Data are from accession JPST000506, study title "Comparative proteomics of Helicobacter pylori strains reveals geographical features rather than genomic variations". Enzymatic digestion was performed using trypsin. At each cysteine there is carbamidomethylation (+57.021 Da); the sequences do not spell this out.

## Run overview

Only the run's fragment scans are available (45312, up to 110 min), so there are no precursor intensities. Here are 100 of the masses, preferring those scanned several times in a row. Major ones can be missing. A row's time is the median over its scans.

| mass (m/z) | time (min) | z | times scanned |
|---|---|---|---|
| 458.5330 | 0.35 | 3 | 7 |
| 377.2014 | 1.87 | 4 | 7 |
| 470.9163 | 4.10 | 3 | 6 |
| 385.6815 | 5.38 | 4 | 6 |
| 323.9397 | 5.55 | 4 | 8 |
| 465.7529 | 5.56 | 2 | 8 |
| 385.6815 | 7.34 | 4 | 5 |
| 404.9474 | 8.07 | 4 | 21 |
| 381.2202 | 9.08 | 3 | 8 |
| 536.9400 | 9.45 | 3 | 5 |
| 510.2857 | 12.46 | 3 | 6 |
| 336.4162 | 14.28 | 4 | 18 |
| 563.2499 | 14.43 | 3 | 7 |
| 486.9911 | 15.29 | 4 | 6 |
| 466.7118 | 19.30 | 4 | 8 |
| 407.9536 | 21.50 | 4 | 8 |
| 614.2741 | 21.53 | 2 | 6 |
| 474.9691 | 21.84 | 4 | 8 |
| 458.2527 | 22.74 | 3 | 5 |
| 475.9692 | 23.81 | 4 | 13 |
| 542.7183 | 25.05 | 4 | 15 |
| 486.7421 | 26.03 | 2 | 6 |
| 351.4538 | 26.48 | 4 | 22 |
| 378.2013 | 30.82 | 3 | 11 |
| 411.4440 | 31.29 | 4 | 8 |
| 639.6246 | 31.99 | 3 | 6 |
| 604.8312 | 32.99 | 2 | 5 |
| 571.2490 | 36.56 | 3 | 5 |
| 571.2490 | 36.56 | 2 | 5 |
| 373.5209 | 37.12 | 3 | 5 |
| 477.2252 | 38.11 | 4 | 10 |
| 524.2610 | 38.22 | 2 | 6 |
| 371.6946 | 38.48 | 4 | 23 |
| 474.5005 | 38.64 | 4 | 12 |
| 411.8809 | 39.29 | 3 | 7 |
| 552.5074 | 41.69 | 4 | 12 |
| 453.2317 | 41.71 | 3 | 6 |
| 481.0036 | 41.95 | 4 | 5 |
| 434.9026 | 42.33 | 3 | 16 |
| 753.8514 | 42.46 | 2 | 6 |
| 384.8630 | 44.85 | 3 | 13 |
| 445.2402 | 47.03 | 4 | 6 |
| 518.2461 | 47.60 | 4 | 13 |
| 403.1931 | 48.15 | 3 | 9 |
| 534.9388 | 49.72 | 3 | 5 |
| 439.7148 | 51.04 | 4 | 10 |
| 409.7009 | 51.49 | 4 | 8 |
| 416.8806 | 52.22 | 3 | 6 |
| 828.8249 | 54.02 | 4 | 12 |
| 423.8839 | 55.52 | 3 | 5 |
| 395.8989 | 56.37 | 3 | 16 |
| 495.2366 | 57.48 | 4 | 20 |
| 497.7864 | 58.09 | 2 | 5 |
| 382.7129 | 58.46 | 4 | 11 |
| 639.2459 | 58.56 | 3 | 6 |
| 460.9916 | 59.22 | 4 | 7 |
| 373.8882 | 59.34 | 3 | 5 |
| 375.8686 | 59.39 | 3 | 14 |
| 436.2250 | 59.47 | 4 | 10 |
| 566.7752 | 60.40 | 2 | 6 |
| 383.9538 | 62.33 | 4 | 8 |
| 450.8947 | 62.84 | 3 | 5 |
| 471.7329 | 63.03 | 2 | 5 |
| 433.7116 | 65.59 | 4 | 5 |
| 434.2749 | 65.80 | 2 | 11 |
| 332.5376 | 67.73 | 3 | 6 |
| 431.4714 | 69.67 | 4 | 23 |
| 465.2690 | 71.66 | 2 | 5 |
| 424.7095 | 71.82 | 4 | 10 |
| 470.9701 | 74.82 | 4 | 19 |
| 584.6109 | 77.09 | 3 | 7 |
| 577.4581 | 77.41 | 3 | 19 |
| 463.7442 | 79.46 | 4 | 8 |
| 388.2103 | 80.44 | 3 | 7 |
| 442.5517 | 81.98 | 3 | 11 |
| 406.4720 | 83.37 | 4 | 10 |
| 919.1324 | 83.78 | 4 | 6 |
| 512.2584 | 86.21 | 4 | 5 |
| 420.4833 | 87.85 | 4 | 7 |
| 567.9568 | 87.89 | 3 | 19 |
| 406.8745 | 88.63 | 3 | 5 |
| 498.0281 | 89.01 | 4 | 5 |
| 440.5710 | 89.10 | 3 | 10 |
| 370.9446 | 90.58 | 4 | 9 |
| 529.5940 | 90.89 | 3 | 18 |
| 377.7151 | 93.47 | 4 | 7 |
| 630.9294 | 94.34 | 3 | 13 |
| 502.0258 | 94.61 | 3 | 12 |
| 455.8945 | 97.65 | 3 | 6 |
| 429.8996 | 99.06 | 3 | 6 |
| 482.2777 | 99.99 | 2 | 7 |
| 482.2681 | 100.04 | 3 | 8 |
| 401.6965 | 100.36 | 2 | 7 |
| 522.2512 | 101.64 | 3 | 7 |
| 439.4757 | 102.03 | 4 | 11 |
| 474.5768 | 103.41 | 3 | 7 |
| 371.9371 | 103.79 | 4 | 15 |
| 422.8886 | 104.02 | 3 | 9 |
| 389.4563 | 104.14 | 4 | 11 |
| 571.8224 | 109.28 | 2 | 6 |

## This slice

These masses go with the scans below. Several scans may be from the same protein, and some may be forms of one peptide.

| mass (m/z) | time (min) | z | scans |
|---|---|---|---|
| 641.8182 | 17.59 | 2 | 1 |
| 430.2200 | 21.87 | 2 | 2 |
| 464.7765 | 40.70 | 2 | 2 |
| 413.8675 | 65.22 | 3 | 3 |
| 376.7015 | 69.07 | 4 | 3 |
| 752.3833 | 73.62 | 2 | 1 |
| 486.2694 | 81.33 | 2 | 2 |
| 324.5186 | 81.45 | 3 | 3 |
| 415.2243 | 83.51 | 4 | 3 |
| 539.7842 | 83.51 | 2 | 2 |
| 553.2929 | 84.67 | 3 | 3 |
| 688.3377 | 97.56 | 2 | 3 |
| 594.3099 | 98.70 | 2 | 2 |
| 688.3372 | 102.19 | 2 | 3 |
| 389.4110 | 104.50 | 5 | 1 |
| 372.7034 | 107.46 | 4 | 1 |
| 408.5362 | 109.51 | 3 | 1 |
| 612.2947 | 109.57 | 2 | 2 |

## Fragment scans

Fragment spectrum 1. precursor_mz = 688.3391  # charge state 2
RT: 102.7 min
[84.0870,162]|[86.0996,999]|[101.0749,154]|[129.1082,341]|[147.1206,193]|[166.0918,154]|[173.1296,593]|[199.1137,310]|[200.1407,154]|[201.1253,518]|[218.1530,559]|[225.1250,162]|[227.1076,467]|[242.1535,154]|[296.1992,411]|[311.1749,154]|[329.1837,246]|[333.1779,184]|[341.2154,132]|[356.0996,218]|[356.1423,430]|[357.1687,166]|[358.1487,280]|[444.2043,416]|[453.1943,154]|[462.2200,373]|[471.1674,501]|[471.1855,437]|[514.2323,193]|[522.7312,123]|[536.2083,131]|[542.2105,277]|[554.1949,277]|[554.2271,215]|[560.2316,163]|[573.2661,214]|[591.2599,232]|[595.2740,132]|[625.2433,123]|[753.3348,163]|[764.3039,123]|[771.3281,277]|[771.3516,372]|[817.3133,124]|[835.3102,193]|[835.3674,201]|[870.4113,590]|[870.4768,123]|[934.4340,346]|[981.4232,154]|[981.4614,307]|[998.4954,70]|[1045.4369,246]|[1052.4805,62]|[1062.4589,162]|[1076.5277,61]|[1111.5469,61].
Proposed sequence: LSIQVM[Oxidation]PEEDAK, very high, 99%
Protein: Catalase (F7218_07010, A0A7K1P2A7)
Marked peaks: a2 at 173.1296; y2 at 218.1530; b2 at 201.1253; y4-H2O at 444.2043; b3-H2O at 296.1992; y4 at 462.2200; y7-CH4SO at 771.3516; y8 at 934.4340; int(PEEDA) at 542.2105; int(SIQ) at 329.1837; y9-NH3 at 1045.4369; y5 at 591.2599; y3 at 333.1779; y9 at 1062.4589; y2-H2O at 200.1407; int(SIQ-H2O) at 311.1749; y9-H2O²⁺ at 522.7312

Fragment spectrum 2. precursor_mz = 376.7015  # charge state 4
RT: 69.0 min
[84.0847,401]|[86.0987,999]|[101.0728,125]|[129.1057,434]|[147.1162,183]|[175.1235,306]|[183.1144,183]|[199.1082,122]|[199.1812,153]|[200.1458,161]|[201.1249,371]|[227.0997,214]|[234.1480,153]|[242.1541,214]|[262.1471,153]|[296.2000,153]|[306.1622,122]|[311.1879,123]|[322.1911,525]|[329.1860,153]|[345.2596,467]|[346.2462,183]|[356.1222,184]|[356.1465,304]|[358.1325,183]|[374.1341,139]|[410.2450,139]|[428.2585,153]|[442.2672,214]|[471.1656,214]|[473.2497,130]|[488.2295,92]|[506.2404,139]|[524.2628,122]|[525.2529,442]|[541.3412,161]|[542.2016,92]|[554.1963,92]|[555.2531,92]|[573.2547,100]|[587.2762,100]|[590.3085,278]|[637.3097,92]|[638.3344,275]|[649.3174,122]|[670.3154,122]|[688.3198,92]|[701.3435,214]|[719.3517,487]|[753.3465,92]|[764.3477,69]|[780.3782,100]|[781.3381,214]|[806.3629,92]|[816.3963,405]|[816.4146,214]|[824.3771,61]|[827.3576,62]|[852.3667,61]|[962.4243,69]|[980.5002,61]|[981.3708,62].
Proposed sequence: LSIQVM[Oxidation]PEEDAKK, very high, 99%
Protein: Catalase (F7218_07010, A0A7K1P2A7)
Marked peaks: imm(L/I) at 86.0987; y6 at 719.3517; b2 at 201.1249; int(PEE) at 356.1465; y5 at 590.3085; b4 at 442.2672; y6-H2O at 701.3435; y7 at 816.4146; b2-H2O at 183.1144; y3 at 346.2462; b5 at 541.3412; b3-H2O at 296.2000; int(SIQ) at 329.1860; imm(Q) at 101.0728; y10-NH3²⁺ at 587.2762

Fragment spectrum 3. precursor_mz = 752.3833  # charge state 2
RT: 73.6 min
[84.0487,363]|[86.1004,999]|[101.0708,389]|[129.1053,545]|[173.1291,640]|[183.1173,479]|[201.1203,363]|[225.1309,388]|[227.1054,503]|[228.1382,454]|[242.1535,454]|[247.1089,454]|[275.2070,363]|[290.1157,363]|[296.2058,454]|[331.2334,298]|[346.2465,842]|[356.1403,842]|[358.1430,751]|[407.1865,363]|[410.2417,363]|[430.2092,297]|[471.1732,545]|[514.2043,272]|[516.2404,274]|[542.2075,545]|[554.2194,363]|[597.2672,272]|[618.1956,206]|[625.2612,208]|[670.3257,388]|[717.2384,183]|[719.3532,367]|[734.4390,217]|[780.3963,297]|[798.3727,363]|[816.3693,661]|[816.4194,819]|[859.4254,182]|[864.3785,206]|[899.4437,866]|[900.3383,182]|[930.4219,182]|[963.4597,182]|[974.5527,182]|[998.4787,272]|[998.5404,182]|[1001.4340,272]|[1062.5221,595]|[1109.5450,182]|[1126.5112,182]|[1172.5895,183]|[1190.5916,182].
Same neutral mass as scan 2, in a different charge state, but 5 min later. Shared peaks include that scan's b2, y3, y6 and y7.
Proposed sequence: LSIQVM[Oxidation]PEEDAKK, very high, 99%
Protein: Catalase (F7218_07010, A0A7K1P2A7)
Marked peaks: y3 at 346.2465; y7 at 816.4194; a2 at 173.1291; y9 at 1062.5221; int(PEED) at 471.1732; b2-H2O at 183.1173; imm(Q) at 101.0708; b12-H2O²⁺ at 670.3257; y6 at 719.3532; b2 at 201.1203; y2 at 275.2070; y10-H2O at 1172.5895; y8 at 963.4597; y10 at 1190.5916

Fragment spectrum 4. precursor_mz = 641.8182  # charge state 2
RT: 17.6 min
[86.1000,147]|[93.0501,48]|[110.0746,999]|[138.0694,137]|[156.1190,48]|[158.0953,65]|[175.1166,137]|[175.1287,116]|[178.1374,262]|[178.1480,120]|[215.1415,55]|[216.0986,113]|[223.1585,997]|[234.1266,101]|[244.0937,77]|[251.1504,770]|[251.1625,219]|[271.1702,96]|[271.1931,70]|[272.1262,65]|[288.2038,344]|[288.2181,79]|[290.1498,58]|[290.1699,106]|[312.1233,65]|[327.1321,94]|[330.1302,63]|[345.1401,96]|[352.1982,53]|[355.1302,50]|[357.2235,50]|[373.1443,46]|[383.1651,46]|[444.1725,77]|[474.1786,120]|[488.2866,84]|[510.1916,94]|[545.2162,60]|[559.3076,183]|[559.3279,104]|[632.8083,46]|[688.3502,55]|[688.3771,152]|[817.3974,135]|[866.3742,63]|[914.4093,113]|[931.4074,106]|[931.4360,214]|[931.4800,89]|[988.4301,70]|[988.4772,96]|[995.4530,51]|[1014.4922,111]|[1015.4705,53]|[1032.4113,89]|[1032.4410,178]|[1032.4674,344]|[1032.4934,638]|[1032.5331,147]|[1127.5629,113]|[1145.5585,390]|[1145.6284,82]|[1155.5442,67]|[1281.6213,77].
Proposed sequence: HLTNEEAAEIR, very high, 99%
Protein: Catalase (F7218_07010, A0A7K1P2A7)
Marked peaks: a2 at 223.1585; b2 at 251.1504; y9 at 1032.4934; y10 at 1145.5585; y2 at 288.2038; y8 at 931.4360; y1 at 175.1166; y7 at 817.3974; int(TN) at 216.0986; y8-NH3 at 914.4093; y10-H2O at 1127.5629; y9-H2O at 1014.4922; y5 at 559.3279; int(TNE) at 345.1401; int(TNE-H2O) at 327.1321; y4 at 488.2866; int(NEEA) at 444.1725; int(NE) at 244.0937; y1-NH3 at 158.0953; int(EAA) at 272.1262; int(EEA) at 330.1302; y6 at 688.3502; y9-NH3 at 1015.4705; b3 at 352.1982; b9 at 995.4530; parent-H2O²⁺ at 632.8083

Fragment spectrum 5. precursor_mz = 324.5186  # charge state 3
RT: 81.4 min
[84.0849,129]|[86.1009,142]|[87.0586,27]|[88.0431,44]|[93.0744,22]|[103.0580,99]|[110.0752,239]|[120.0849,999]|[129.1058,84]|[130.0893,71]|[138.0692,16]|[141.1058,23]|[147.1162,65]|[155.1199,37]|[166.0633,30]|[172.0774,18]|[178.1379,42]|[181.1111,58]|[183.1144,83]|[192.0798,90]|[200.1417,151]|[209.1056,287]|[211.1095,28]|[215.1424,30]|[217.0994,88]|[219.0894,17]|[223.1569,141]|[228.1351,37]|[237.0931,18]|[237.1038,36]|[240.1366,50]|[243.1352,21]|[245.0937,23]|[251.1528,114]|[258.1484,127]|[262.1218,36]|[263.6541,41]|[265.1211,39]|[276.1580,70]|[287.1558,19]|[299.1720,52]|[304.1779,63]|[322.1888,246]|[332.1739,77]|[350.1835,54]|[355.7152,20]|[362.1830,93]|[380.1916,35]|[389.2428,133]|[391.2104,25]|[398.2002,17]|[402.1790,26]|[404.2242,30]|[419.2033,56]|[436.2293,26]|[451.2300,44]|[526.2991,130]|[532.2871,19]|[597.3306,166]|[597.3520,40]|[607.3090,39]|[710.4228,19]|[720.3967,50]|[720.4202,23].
Proposed sequence: FNLAHIEK, very high, 99%
Protein: a variant or close relative of Catalase (F7218_07010, A0A7K1P2A7)
Marked peaks: y5 at 597.3306; y3 at 389.2428; y4 at 526.2991; y2-H2O at 258.1484; y2 at 276.1580; y5²⁺ at 299.1720; y4²⁺ at 263.6541; b2 at 262.1218; y7-NH3²⁺ at 404.2242; b2-NH3 at 245.0937; y6²⁺ at 355.7152; y6 at 710.4228

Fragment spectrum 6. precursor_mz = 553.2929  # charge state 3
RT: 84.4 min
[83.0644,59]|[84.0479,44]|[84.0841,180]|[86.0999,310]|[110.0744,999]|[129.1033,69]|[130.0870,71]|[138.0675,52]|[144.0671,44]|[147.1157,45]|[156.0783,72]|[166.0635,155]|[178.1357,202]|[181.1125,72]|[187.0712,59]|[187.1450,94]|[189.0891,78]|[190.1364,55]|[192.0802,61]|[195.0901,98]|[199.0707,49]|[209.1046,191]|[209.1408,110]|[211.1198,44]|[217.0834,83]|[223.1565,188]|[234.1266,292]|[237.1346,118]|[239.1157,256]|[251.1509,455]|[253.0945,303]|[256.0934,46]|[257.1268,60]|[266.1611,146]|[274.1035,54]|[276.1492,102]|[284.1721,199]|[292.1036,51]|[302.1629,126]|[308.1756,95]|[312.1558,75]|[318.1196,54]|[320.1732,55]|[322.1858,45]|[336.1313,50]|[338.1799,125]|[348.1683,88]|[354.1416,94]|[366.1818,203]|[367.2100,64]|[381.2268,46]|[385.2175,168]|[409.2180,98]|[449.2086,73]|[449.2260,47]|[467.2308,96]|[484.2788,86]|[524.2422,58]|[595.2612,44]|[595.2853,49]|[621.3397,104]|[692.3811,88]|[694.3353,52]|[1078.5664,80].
Proposed sequence: LHDTIGESLAHVTHK, very high, 99%
Protein: Catalase (F7218_07010, A0A7K1P2A7)
Marked peaks: b2 at 251.1509; b3 at 366.1818; y2 at 284.1721; a2 at 223.1565; y3 at 385.2175; y2-H2O at 266.1611; a3 at 338.1799; y5 at 621.3397; int(SLAH) at 409.2180; b4 at 467.2308; int(HDT) at 354.1416; b3-H2O at 348.1683; y6 at 692.3811; y4 at 484.2788; y10 at 1078.5664; b4-H2O at 449.2086; y1-NH3 at 130.0870; y1-H2O at 129.1033; y3-H2O at 367.2100; int(GES) at 274.1035; int(HDT-H2O) at 336.1313; int(GES-H2O) at 256.0934; y1 at 147.1157; int(LAH) at 322.1858

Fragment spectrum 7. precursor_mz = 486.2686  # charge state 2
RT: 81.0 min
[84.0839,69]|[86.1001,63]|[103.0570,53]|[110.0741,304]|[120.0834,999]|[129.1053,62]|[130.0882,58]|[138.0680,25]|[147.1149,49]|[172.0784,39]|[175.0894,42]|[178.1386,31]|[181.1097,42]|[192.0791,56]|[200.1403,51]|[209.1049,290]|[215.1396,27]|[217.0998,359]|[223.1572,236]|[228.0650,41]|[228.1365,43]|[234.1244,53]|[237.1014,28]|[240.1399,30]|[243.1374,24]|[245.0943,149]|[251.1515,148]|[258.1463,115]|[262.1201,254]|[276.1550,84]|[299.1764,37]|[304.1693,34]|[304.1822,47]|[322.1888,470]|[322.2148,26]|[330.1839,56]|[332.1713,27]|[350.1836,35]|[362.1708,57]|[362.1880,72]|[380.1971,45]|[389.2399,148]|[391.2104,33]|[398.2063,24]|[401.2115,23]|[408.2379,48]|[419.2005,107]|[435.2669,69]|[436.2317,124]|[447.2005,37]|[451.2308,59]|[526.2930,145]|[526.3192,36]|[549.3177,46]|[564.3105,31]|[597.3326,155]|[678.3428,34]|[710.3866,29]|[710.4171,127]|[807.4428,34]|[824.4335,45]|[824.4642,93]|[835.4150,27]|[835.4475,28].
The same neutral mass as scan 5, at another charge and at about the same time. The peaks in common include scan 5's b2, y2, y3, y4, y5, y5²⁺ and y6.
Proposed sequence: FNLAHIEK, very high, 99%
Protein: a variant or close relative of Catalase (F7218_07010, A0A7K1P2A7)
Marked peaks: imm(F) at 120.0834; int(LAH) at 322.1888; imm(H) at 110.0741; int(AH) at 209.1049; b2 at 262.1201; int(HI-CO) at 223.1572; y5 at 597.3326; b2-NH3 at 245.0943; int(HI) at 251.1515; y3 at 389.2399; y4 at 526.2930; y6 at 710.4171; int(NLAH) at 436.2317; y2-H2O at 258.1463; y7 at 824.4642; y2 at 276.1550; int(AHIE) at 451.2308; y1-NH3 at 130.0882; a2 at 234.1244; int(NL-CO) at 200.1403; y1 at 147.1149; int(NL) at 228.1365; int(AH-CO) at 181.1097; y5²⁺ at 299.1764; y7-NH3 at 807.4428

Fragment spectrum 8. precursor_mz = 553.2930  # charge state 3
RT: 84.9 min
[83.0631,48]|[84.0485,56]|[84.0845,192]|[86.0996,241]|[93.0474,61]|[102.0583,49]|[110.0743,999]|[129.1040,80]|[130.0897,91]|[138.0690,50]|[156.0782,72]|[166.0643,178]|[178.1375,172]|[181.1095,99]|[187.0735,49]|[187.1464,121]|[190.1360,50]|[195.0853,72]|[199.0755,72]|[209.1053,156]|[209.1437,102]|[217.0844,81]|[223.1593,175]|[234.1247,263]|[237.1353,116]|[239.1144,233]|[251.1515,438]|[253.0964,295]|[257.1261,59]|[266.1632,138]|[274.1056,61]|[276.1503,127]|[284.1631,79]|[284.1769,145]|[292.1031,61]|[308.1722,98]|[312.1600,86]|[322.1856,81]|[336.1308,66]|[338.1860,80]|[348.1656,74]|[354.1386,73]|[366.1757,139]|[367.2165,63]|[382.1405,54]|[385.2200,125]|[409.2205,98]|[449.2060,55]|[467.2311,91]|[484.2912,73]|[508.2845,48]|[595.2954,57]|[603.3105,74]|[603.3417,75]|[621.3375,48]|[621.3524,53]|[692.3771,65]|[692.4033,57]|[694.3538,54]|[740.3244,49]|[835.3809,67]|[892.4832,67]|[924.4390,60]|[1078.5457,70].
Same precursor as scan 6. Recurring here: that scan's b3, b4, y2, y3, y4, y5, y6 and y10.
Proposed sequence: LHDTIGESLAHVTHK, very high, 99%
Protein: Catalase (F7218_07010, A0A7K1P2A7)
Marked peaks: b2 at 251.1515; a2 at 223.1593; y2 at 284.1769; b3 at 366.1757; y2-H2O at 266.1632; y3 at 385.2200; int(SLAH) at 409.2205; int(AHV) at 308.1722; b4 at 467.2311; int(LAH) at 322.1856; y1-H2O at 129.1040; a3 at 338.1860; y5-H2O at 603.3417; b3-H2O at 348.1656; y4 at 484.2912; y10 at 1078.5457; y8 at 892.4832; b8-H2O at 835.3809; y6 at 692.3771; int(GES) at 274.1056; b4-H2O at 449.2060; y5 at 621.3524

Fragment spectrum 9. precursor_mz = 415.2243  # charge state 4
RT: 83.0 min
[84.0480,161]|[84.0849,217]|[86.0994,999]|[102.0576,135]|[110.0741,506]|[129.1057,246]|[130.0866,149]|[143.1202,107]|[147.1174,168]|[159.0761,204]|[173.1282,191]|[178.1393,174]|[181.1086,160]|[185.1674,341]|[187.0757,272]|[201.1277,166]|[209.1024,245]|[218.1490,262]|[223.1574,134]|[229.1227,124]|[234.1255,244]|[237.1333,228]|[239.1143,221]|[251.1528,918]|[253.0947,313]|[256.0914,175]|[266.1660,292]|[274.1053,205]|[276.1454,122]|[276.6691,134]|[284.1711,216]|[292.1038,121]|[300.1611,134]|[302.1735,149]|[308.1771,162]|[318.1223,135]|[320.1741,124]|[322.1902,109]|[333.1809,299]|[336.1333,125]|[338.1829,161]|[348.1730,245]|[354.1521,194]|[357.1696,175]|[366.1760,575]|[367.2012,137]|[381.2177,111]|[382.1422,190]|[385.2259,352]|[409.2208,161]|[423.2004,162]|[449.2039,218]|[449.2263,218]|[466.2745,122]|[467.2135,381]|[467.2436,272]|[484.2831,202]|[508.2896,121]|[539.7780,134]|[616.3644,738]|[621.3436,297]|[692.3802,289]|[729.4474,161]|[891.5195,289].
Same neutral mass as scan 8, at another charge, but 2 min earlier. Shared peaks include scan 8's b2, b3, y2, y3, y4, y5 and y6.
Proposed sequence: LHDTIGESLAHVTHK, very high, 99%
Protein: Catalase (F7218_07010, A0A7K1P2A7)
Marked peaks: b2 at 251.1528; b3 at 366.1760; imm(H) at 110.0741; y3 at 385.2259; y5 at 621.3436; y6 at 692.3802; b3-H2O at 348.1730; y2 at 284.1711; y4 at 484.2831; a3 at 338.1829; int(SLAH) at 409.2208; y1-NH3 at 130.0866; y5-H2O²⁺ at 302.1735; a2 at 223.1574; y10²⁺ at 539.7780; y4-H2O at 466.2745

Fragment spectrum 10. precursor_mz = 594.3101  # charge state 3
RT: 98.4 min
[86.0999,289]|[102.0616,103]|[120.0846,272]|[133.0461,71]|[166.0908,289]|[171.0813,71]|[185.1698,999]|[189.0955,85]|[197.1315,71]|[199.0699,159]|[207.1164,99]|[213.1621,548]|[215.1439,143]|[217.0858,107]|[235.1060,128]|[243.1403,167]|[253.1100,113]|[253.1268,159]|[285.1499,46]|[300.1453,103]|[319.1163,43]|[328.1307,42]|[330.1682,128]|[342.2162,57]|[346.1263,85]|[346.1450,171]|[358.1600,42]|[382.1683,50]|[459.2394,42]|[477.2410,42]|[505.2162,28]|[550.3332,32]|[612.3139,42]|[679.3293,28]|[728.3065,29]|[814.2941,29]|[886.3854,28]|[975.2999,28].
Proposed sequence: unassigned

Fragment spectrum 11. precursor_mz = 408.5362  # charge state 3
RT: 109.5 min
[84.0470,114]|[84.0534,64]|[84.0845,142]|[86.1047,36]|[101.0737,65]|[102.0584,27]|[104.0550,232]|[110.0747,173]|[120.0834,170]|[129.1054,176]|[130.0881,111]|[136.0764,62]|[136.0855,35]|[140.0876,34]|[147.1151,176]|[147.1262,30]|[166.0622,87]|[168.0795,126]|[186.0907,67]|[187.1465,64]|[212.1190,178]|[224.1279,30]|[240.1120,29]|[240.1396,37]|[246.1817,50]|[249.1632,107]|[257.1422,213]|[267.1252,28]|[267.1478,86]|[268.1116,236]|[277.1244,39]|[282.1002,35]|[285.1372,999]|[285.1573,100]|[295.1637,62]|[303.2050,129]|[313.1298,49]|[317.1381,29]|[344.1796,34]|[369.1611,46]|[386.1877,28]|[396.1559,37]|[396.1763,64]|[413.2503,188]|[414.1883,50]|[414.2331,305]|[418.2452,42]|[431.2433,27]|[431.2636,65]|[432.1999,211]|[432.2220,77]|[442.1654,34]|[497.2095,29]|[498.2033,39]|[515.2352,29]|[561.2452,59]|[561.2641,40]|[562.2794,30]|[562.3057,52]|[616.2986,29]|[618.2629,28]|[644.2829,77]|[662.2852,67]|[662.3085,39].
Proposed sequence: FHFETMQGVK, very high, 99%
Protein: a variant or close relative of Catalase (F7218_07010, A0A7K1P2A7)
Marked peaks: b2 at 285.1372; y4-NH3 at 414.2331; imm(M) at 104.0550; a2 at 257.1422; b3 at 432.1999; y4-H2O at 413.2503; y1 at 147.1151; imm(H) at 110.0747; imm(F) at 120.0834; y3 at 303.2050; y1-NH3 at 130.0881; int(QGV) at 285.1573; b5-H2O at 644.2829; b5 at 662.2852; y4 at 431.2636; b4 at 561.2452; y5 at 562.3057; y2 at 246.1817; b3-H2O at 414.1883; b2-H2O at 267.1252

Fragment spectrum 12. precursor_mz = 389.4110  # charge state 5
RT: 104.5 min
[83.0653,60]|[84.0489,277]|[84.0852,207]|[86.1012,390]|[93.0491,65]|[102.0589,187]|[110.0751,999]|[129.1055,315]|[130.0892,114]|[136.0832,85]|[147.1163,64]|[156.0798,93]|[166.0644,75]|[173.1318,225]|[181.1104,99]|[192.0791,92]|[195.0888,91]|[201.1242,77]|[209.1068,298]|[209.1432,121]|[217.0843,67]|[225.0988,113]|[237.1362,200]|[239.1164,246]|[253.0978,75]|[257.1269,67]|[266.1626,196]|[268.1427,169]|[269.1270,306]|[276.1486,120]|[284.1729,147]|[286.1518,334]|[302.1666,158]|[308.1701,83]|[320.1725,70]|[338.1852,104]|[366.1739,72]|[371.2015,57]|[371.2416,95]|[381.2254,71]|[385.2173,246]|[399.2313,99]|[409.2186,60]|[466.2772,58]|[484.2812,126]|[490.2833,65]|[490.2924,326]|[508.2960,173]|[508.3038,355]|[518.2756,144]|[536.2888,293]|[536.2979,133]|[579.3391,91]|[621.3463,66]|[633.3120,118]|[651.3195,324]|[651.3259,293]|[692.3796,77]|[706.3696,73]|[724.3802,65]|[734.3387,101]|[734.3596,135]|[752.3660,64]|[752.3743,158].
Against scan 9, this peptide measures about 285.15 Da heavier. Recurring here: that scan's y2, y3, y4, y5 and y6. Shifted by that mass: that scan's b2 to 536.2979 (b4 here), b3 to 651.3195 (b5 here).
Proposed sequence: ERLHDTIGESLAHVTHK, very high, 99%
Protein: Catalase (F7218_07010, A0A7K1P2A7)
Marked peaks: b2 at 286.1518; b5 at 651.3195; b2-NH3 at 269.1270; y3 at 385.2173; y2-H2O at 266.1626; a4 at 508.2960; b2-H2O at 268.1427; y5-H2O²⁺ at 302.1666; y2 at 284.1729; b4-H2O at 518.2756; b6-H2O at 734.3596; b4 at 536.2979; y4 at 484.2812; b5-H2O at 633.3120; y6-NH3²⁺ at 338.1852; b3 at 399.2313; a3 at 371.2416; int(AHV) at 308.1701; y6 at 692.3796; int(LHD) at 366.1739; b3-H2O at 381.2254; y5 at 621.3463; b6 at 752.3660; int(SLAH) at 409.2186; y4-H2O at 466.2772

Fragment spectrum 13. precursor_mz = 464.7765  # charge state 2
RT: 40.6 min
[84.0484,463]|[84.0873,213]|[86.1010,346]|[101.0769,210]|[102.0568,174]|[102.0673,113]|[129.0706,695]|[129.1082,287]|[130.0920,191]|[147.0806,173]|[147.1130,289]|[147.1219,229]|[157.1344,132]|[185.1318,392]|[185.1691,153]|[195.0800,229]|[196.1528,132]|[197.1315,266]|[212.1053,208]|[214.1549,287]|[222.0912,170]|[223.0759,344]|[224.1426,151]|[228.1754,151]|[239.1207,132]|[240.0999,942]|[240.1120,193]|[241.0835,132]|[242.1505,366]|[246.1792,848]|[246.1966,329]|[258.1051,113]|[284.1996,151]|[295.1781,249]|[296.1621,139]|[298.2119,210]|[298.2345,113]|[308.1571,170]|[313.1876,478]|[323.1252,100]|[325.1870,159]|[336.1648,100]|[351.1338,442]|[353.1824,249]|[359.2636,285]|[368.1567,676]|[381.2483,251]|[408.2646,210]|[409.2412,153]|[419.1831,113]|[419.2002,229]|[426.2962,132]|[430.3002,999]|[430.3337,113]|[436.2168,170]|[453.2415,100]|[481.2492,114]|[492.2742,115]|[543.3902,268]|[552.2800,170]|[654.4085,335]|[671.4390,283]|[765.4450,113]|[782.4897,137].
Proposed sequence: EQQIAIVK, very high, 99%
Protein: Aliphatic amidase (amiE, Q9ZME1)
Marked peaks: y4 at 430.3002; b2-H2O at 240.0999; y2 at 246.1792; b3-H2O at 368.1567; int(QIA) at 313.1876; y6-NH3 at 654.4085; y1 at 147.1130; y3 at 359.2636; y6 at 671.4390; y5 at 543.3902; int(IAI) at 298.2119; a1 at 102.0568; b5-H2O at 552.2800; y7-NH3 at 782.4897; b2-NH3 at 241.0835; b4-H2O at 481.2492; b2 at 258.1051

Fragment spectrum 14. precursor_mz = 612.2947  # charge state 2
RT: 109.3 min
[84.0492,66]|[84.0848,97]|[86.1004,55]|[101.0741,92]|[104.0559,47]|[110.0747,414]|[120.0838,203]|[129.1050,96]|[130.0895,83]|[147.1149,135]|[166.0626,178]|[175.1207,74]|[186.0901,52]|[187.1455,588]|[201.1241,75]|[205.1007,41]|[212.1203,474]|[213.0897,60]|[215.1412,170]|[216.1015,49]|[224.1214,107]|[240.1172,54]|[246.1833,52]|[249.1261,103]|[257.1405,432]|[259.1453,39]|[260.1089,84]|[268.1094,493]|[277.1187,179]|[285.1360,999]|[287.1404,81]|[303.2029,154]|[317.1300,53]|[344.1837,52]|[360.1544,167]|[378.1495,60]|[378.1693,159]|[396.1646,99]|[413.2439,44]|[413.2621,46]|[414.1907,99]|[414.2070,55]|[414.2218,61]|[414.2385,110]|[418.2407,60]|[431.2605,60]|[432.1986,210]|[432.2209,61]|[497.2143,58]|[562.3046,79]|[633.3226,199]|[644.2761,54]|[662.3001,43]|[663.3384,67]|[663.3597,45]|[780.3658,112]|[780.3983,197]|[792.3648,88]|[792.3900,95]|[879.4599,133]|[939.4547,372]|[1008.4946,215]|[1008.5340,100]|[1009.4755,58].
Same neutral mass as scan 11, at another charge and at about the same time. Shared peaks include scan 11's b2, b3, b5, y1, y2, y3, y4 and y5.
Proposed sequence: FHFETMQGVK, very high, 99%
Protein: a variant or close relative of Catalase (F7218_07010, A0A7K1P2A7)
Marked peaks: b2 at 285.1360; a2 at 257.1405; y8 at 939.4547; b3 at 432.1986; int(FET-H2O) at 360.1544; int(FET) at 378.1693; y3 at 303.2029; y1 at 147.1149; y4-NH3 at 414.2385; b3-H2O at 414.1907; y7 at 792.3900; y5 at 562.3046; y4 at 431.2605; b5-H2O at 644.2761; int(MQG) at 317.1300; y2 at 246.1833; y6 at 663.3597; b5 at 662.3001

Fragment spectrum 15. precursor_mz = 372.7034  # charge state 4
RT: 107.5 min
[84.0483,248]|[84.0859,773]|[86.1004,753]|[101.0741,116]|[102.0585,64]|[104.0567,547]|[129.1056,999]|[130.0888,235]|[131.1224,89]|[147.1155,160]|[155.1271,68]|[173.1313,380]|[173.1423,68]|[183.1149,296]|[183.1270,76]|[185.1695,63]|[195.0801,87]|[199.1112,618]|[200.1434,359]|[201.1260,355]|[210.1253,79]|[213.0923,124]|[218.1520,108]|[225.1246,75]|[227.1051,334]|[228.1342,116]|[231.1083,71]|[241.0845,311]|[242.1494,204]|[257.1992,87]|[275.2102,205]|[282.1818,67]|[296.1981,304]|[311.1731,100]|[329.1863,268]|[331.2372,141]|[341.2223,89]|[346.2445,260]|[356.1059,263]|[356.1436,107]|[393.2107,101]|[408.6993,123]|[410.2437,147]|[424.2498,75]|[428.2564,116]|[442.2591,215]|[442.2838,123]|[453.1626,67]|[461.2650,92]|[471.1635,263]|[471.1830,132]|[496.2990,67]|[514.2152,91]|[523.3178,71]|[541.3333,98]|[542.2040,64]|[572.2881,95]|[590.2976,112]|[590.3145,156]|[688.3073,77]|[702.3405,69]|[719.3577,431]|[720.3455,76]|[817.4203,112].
Compared with scan 3, the neutral mass is about 15.97 Da lighter. The peaks in common include that scan's b2, y2, y3 and y6.
Proposed sequence: LSIQVMPEEDAKK, very high, 99%
Protein: Catalase (F7218_07010, A0A7K1P2A7)
Marked peaks: y6 at 719.3577; a2 at 173.1313; b2 at 201.1260; b3-H2O at 296.1981; b2-H2O at 183.1149; y3 at 346.2445; y1-NH3 at 130.0888; b4 at 442.2591; y2 at 275.2102; y1 at 147.1155; y5 at 590.3145; int(PEE) at 356.1436; b5 at 541.3333; y4 at 461.2650; y2-H2O at 257.1992; b4-H2O at 424.2498; b5-H2O at 523.3178; y6-NH3 at 702.3405

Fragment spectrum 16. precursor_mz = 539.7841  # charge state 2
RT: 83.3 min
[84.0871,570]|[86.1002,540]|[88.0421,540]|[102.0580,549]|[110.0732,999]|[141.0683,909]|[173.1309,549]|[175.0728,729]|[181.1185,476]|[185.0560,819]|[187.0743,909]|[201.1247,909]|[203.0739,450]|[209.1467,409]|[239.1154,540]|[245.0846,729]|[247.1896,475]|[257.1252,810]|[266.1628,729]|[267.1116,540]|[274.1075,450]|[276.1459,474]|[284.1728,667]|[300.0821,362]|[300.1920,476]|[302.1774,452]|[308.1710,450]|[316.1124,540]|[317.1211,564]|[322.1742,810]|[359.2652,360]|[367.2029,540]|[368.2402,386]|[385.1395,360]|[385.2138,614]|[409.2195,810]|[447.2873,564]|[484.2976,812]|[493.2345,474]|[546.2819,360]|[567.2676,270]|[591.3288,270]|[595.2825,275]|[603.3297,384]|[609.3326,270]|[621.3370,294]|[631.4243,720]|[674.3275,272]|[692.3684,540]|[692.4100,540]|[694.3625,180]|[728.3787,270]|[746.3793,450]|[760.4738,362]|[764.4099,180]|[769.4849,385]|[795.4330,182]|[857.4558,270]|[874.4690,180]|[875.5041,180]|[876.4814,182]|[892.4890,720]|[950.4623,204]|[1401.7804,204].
Compared with scan 6, this peptide measures about 579.30 Da lighter. The peaks in common include that scan's y2, y3 and y5.
Proposed sequence: GESLAHVTHK, very high, 98%
Protein: Catalase (F7218_07010, A0A7K1P2A7)
Marked peaks: imm(H) at 110.0732; b2 at 187.0743; int(SLAH) at 409.2195; y2-H2O at 266.1628; y8 at 892.4890; y2 at 284.1728; y3 at 385.2138; y3-H2O at 367.2029; y5-H2O²⁺ at 302.1774; b3 at 274.1075; int(AHV) at 308.1710; y5-H2O at 603.3297; y5 at 621.3370; b6 at 595.2825; b7 at 694.3625

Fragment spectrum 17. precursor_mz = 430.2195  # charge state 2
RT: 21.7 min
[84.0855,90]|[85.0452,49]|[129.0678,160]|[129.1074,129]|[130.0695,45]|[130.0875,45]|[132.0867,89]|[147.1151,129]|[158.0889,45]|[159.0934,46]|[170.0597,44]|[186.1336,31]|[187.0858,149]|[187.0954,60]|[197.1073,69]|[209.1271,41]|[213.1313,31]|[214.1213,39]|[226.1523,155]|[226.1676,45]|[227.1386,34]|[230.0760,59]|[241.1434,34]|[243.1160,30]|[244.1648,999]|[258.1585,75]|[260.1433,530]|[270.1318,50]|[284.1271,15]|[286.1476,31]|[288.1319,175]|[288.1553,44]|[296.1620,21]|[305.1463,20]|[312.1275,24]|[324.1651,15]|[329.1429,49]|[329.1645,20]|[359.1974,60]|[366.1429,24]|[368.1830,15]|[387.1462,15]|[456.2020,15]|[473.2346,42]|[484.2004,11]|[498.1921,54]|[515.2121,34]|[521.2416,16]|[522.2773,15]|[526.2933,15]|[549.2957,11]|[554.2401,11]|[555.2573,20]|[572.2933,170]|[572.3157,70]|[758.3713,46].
Proposed sequence: TWVNDPK, very high, 99%
Protein: Aliphatic amidase (amiE, Q9ZME1)
Marked peaks: y2 at 244.1648; a2 at 260.1433; b2 at 288.1319; y5 at 572.2933; y2-H2O at 226.1523; y1 at 147.1151; y3 at 359.1974; int(ND) at 230.0760; int(VND) at 329.1429; y6 at 758.3713; imm(W) at 159.0934; y1-NH3 at 130.0875; y4 at 473.2346; y2-NH3 at 227.1386; y4-NH3 at 456.2020

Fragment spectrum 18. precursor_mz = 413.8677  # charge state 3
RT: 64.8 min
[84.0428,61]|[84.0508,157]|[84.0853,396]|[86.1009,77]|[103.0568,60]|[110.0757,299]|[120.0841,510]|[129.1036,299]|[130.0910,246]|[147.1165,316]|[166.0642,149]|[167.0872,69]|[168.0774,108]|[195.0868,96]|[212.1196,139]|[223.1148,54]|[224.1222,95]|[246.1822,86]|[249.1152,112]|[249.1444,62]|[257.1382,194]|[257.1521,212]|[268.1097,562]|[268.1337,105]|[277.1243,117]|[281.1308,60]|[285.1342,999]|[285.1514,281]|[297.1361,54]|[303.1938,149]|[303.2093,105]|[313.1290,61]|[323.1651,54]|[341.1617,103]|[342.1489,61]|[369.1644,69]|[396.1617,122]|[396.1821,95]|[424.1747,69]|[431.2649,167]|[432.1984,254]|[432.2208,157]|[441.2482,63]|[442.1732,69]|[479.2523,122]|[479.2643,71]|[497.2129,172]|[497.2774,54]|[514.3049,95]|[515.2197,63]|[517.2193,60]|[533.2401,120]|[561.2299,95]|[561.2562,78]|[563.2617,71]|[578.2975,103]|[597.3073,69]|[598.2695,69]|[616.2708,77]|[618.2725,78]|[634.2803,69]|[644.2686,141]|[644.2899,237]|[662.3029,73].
Against scan 11, this peptide measures about 15.99 Da heavier. Recurring here: that scan's b2, b3, b4, y1, y2, y3 and y4. Shifted by that mass: scan 11's y5 to 578.2975.
Proposed sequence: FHFETM[Oxidation]QGVK, very high, 99%
Protein: a variant or close relative of Catalase (F7218_07010, A0A7K1P2A7)
Marked peaks: b2 at 285.1342; imm(F) at 120.0841; y1 at 147.1165; y1-H2O at 129.1036; b3 at 432.1984; b5-H2O at 644.2899; a2 at 257.1382; y4 at 431.2649; b6-H2O²⁺ at 396.1617; y3 at 303.2093; y5 at 578.2975; y7-NH3²⁺ at 396.1821; y5-CH4SO at 514.3049; y2 at 246.1822; b4 at 561.2562; b5 at 662.3029; b4²⁺ at 281.1308

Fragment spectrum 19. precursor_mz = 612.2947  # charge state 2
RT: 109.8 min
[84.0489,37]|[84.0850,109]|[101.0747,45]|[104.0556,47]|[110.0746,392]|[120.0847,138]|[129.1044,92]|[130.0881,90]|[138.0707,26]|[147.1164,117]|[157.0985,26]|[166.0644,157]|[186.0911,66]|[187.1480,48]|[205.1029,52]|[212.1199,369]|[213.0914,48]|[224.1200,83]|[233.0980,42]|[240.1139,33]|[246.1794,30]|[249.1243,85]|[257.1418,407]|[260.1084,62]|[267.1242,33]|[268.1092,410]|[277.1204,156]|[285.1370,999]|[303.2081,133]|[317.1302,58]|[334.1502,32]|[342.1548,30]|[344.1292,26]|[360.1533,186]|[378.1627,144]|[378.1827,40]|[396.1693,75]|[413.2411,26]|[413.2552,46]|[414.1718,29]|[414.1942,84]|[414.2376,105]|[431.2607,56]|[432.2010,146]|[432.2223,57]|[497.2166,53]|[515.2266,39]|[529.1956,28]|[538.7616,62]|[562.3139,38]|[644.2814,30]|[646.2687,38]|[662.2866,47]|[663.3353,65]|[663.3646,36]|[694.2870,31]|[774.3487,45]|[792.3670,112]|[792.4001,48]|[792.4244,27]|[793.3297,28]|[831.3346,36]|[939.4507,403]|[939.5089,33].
Same precursor as scan 14. Shared peaks include that scan's b2, b3, b5, y2, y3, y4, y7 and y8.
Proposed sequence: FHFETMQGVK, very high, 99%
Protein: a variant or close relative of Catalase (F7218_07010, A0A7K1P2A7)
Marked peaks: b2 at 285.1370; a2 at 257.1418; y8 at 939.4507; int(FET-H2O) at 360.1533; b3 at 432.2010; int(FET) at 378.1627; y3 at 303.2081; y4-NH3 at 414.2376; y1-NH3 at 130.0881; b3-H2O at 414.1942; y9²⁺ at 538.7616; y4 at 431.2607; y7 at 792.4001; b5 at 662.2866; imm(M) at 104.0556; int(HFET) at 515.2266; b2-H2O at 267.1242; y2 at 246.1794; b5-H2O at 644.2814; b6 at 793.3297

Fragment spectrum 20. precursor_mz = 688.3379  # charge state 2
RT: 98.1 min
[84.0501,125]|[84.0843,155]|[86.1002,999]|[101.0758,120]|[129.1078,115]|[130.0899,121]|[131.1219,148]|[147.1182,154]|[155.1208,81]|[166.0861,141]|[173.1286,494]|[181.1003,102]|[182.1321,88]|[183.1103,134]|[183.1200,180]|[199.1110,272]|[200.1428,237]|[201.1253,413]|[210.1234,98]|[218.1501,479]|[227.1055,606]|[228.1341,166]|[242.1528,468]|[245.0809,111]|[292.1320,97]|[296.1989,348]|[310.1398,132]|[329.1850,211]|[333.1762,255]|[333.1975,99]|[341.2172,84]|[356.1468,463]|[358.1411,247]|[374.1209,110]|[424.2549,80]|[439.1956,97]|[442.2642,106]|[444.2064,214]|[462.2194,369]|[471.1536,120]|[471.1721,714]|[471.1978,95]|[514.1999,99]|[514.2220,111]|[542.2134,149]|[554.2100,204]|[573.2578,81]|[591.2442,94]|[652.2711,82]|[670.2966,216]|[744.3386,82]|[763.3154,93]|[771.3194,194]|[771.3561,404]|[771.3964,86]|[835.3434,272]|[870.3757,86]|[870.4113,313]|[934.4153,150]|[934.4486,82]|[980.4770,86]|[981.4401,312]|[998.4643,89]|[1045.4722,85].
The same precursor as scan 1, but 5 min earlier. The peaks in common include scan 1's b2, y2, y3, y4 and y8.
Proposed sequence: LSIQVM[Oxidation]PEEDAK, very high, 99%
Protein: Catalase (F7218_07010, A0A7K1P2A7)
Marked peaks: int(PEED) at 471.1721; a2 at 173.1286; y2 at 218.1501; int(PEE) at 356.1468; b2 at 201.1253; y4 at 462.2194; b3-H2O at 296.1989; y7 at 835.3434; y3 at 333.1762; y6-H2O at 670.2966; y4-H2O at 444.2064; y8 at 934.4153; b2-H2O at 183.1103; int(EED) at 374.1209; b4 at 442.2642; int(IQV) at 341.2172; y5-H2O at 573.2578; b4-H2O at 424.2549

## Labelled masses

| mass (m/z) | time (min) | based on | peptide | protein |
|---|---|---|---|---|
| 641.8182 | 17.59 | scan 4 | HLTNEEAAEIR | Catalase (A0A7K1P2A7) |
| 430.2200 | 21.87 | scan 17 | TWVNDPK | amiE |
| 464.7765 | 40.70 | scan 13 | EQQIAIVK | amiE |
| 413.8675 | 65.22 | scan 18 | FHFETM[Oxidation]QGVK | a variant or close relative of Catalase (A0A7K1P2A7) |
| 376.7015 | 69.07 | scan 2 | LSIQVM[Oxidation]PEEDAKK | Catalase (A0A7K1P2A7) |
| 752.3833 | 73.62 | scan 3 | LSIQVM[Oxidation]PEEDAKK | Catalase (A0A7K1P2A7) |
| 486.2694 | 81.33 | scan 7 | FNLAHIEK | a variant or close relative of Catalase (A0A7K1P2A7) |
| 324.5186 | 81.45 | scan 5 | FNLAHIEK | a variant or close relative of Catalase (A0A7K1P2A7) |
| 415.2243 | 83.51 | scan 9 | LHDTIGESLAHVTHK | Catalase (A0A7K1P2A7) |
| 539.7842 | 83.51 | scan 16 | GESLAHVTHK | Catalase (A0A7K1P2A7) |
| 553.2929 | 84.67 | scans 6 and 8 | LHDTIGESLAHVTHK | Catalase (A0A7K1P2A7) |
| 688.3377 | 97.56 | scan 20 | LSIQVM[Oxidation]PEEDAK | Catalase (A0A7K1P2A7) |
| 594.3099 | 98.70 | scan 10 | unlabelled | - |
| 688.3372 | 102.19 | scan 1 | LSIQVM[Oxidation]PEEDAK | Catalase (A0A7K1P2A7) |
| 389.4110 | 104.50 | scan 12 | ERLHDTIGESLAHVTHK | Catalase (A0A7K1P2A7) |
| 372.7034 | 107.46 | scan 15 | LSIQVMPEEDAKK | Catalase (A0A7K1P2A7) |
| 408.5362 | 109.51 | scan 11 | FHFETMQGVK | a variant or close relative of Catalase (A0A7K1P2A7) |
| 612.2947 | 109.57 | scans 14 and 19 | FHFETMQGVK | a variant or close relative of Catalase (A0A7K1P2A7) |

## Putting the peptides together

- Scans 1, 2, 3, 4, 5, 6, 7, 8, 9, 11, 12, 14, 15, 16, 18, 19 and 20: 8 peptides of Catalase (F7218_07010, A0A7K1P2A7) or of its close relatives.
- Scans 13 and 17: 2 peptides of Aliphatic amidase (amiE, Q9ZME1). These scans cover residues 197-204 and 306-312 of its 339 residues.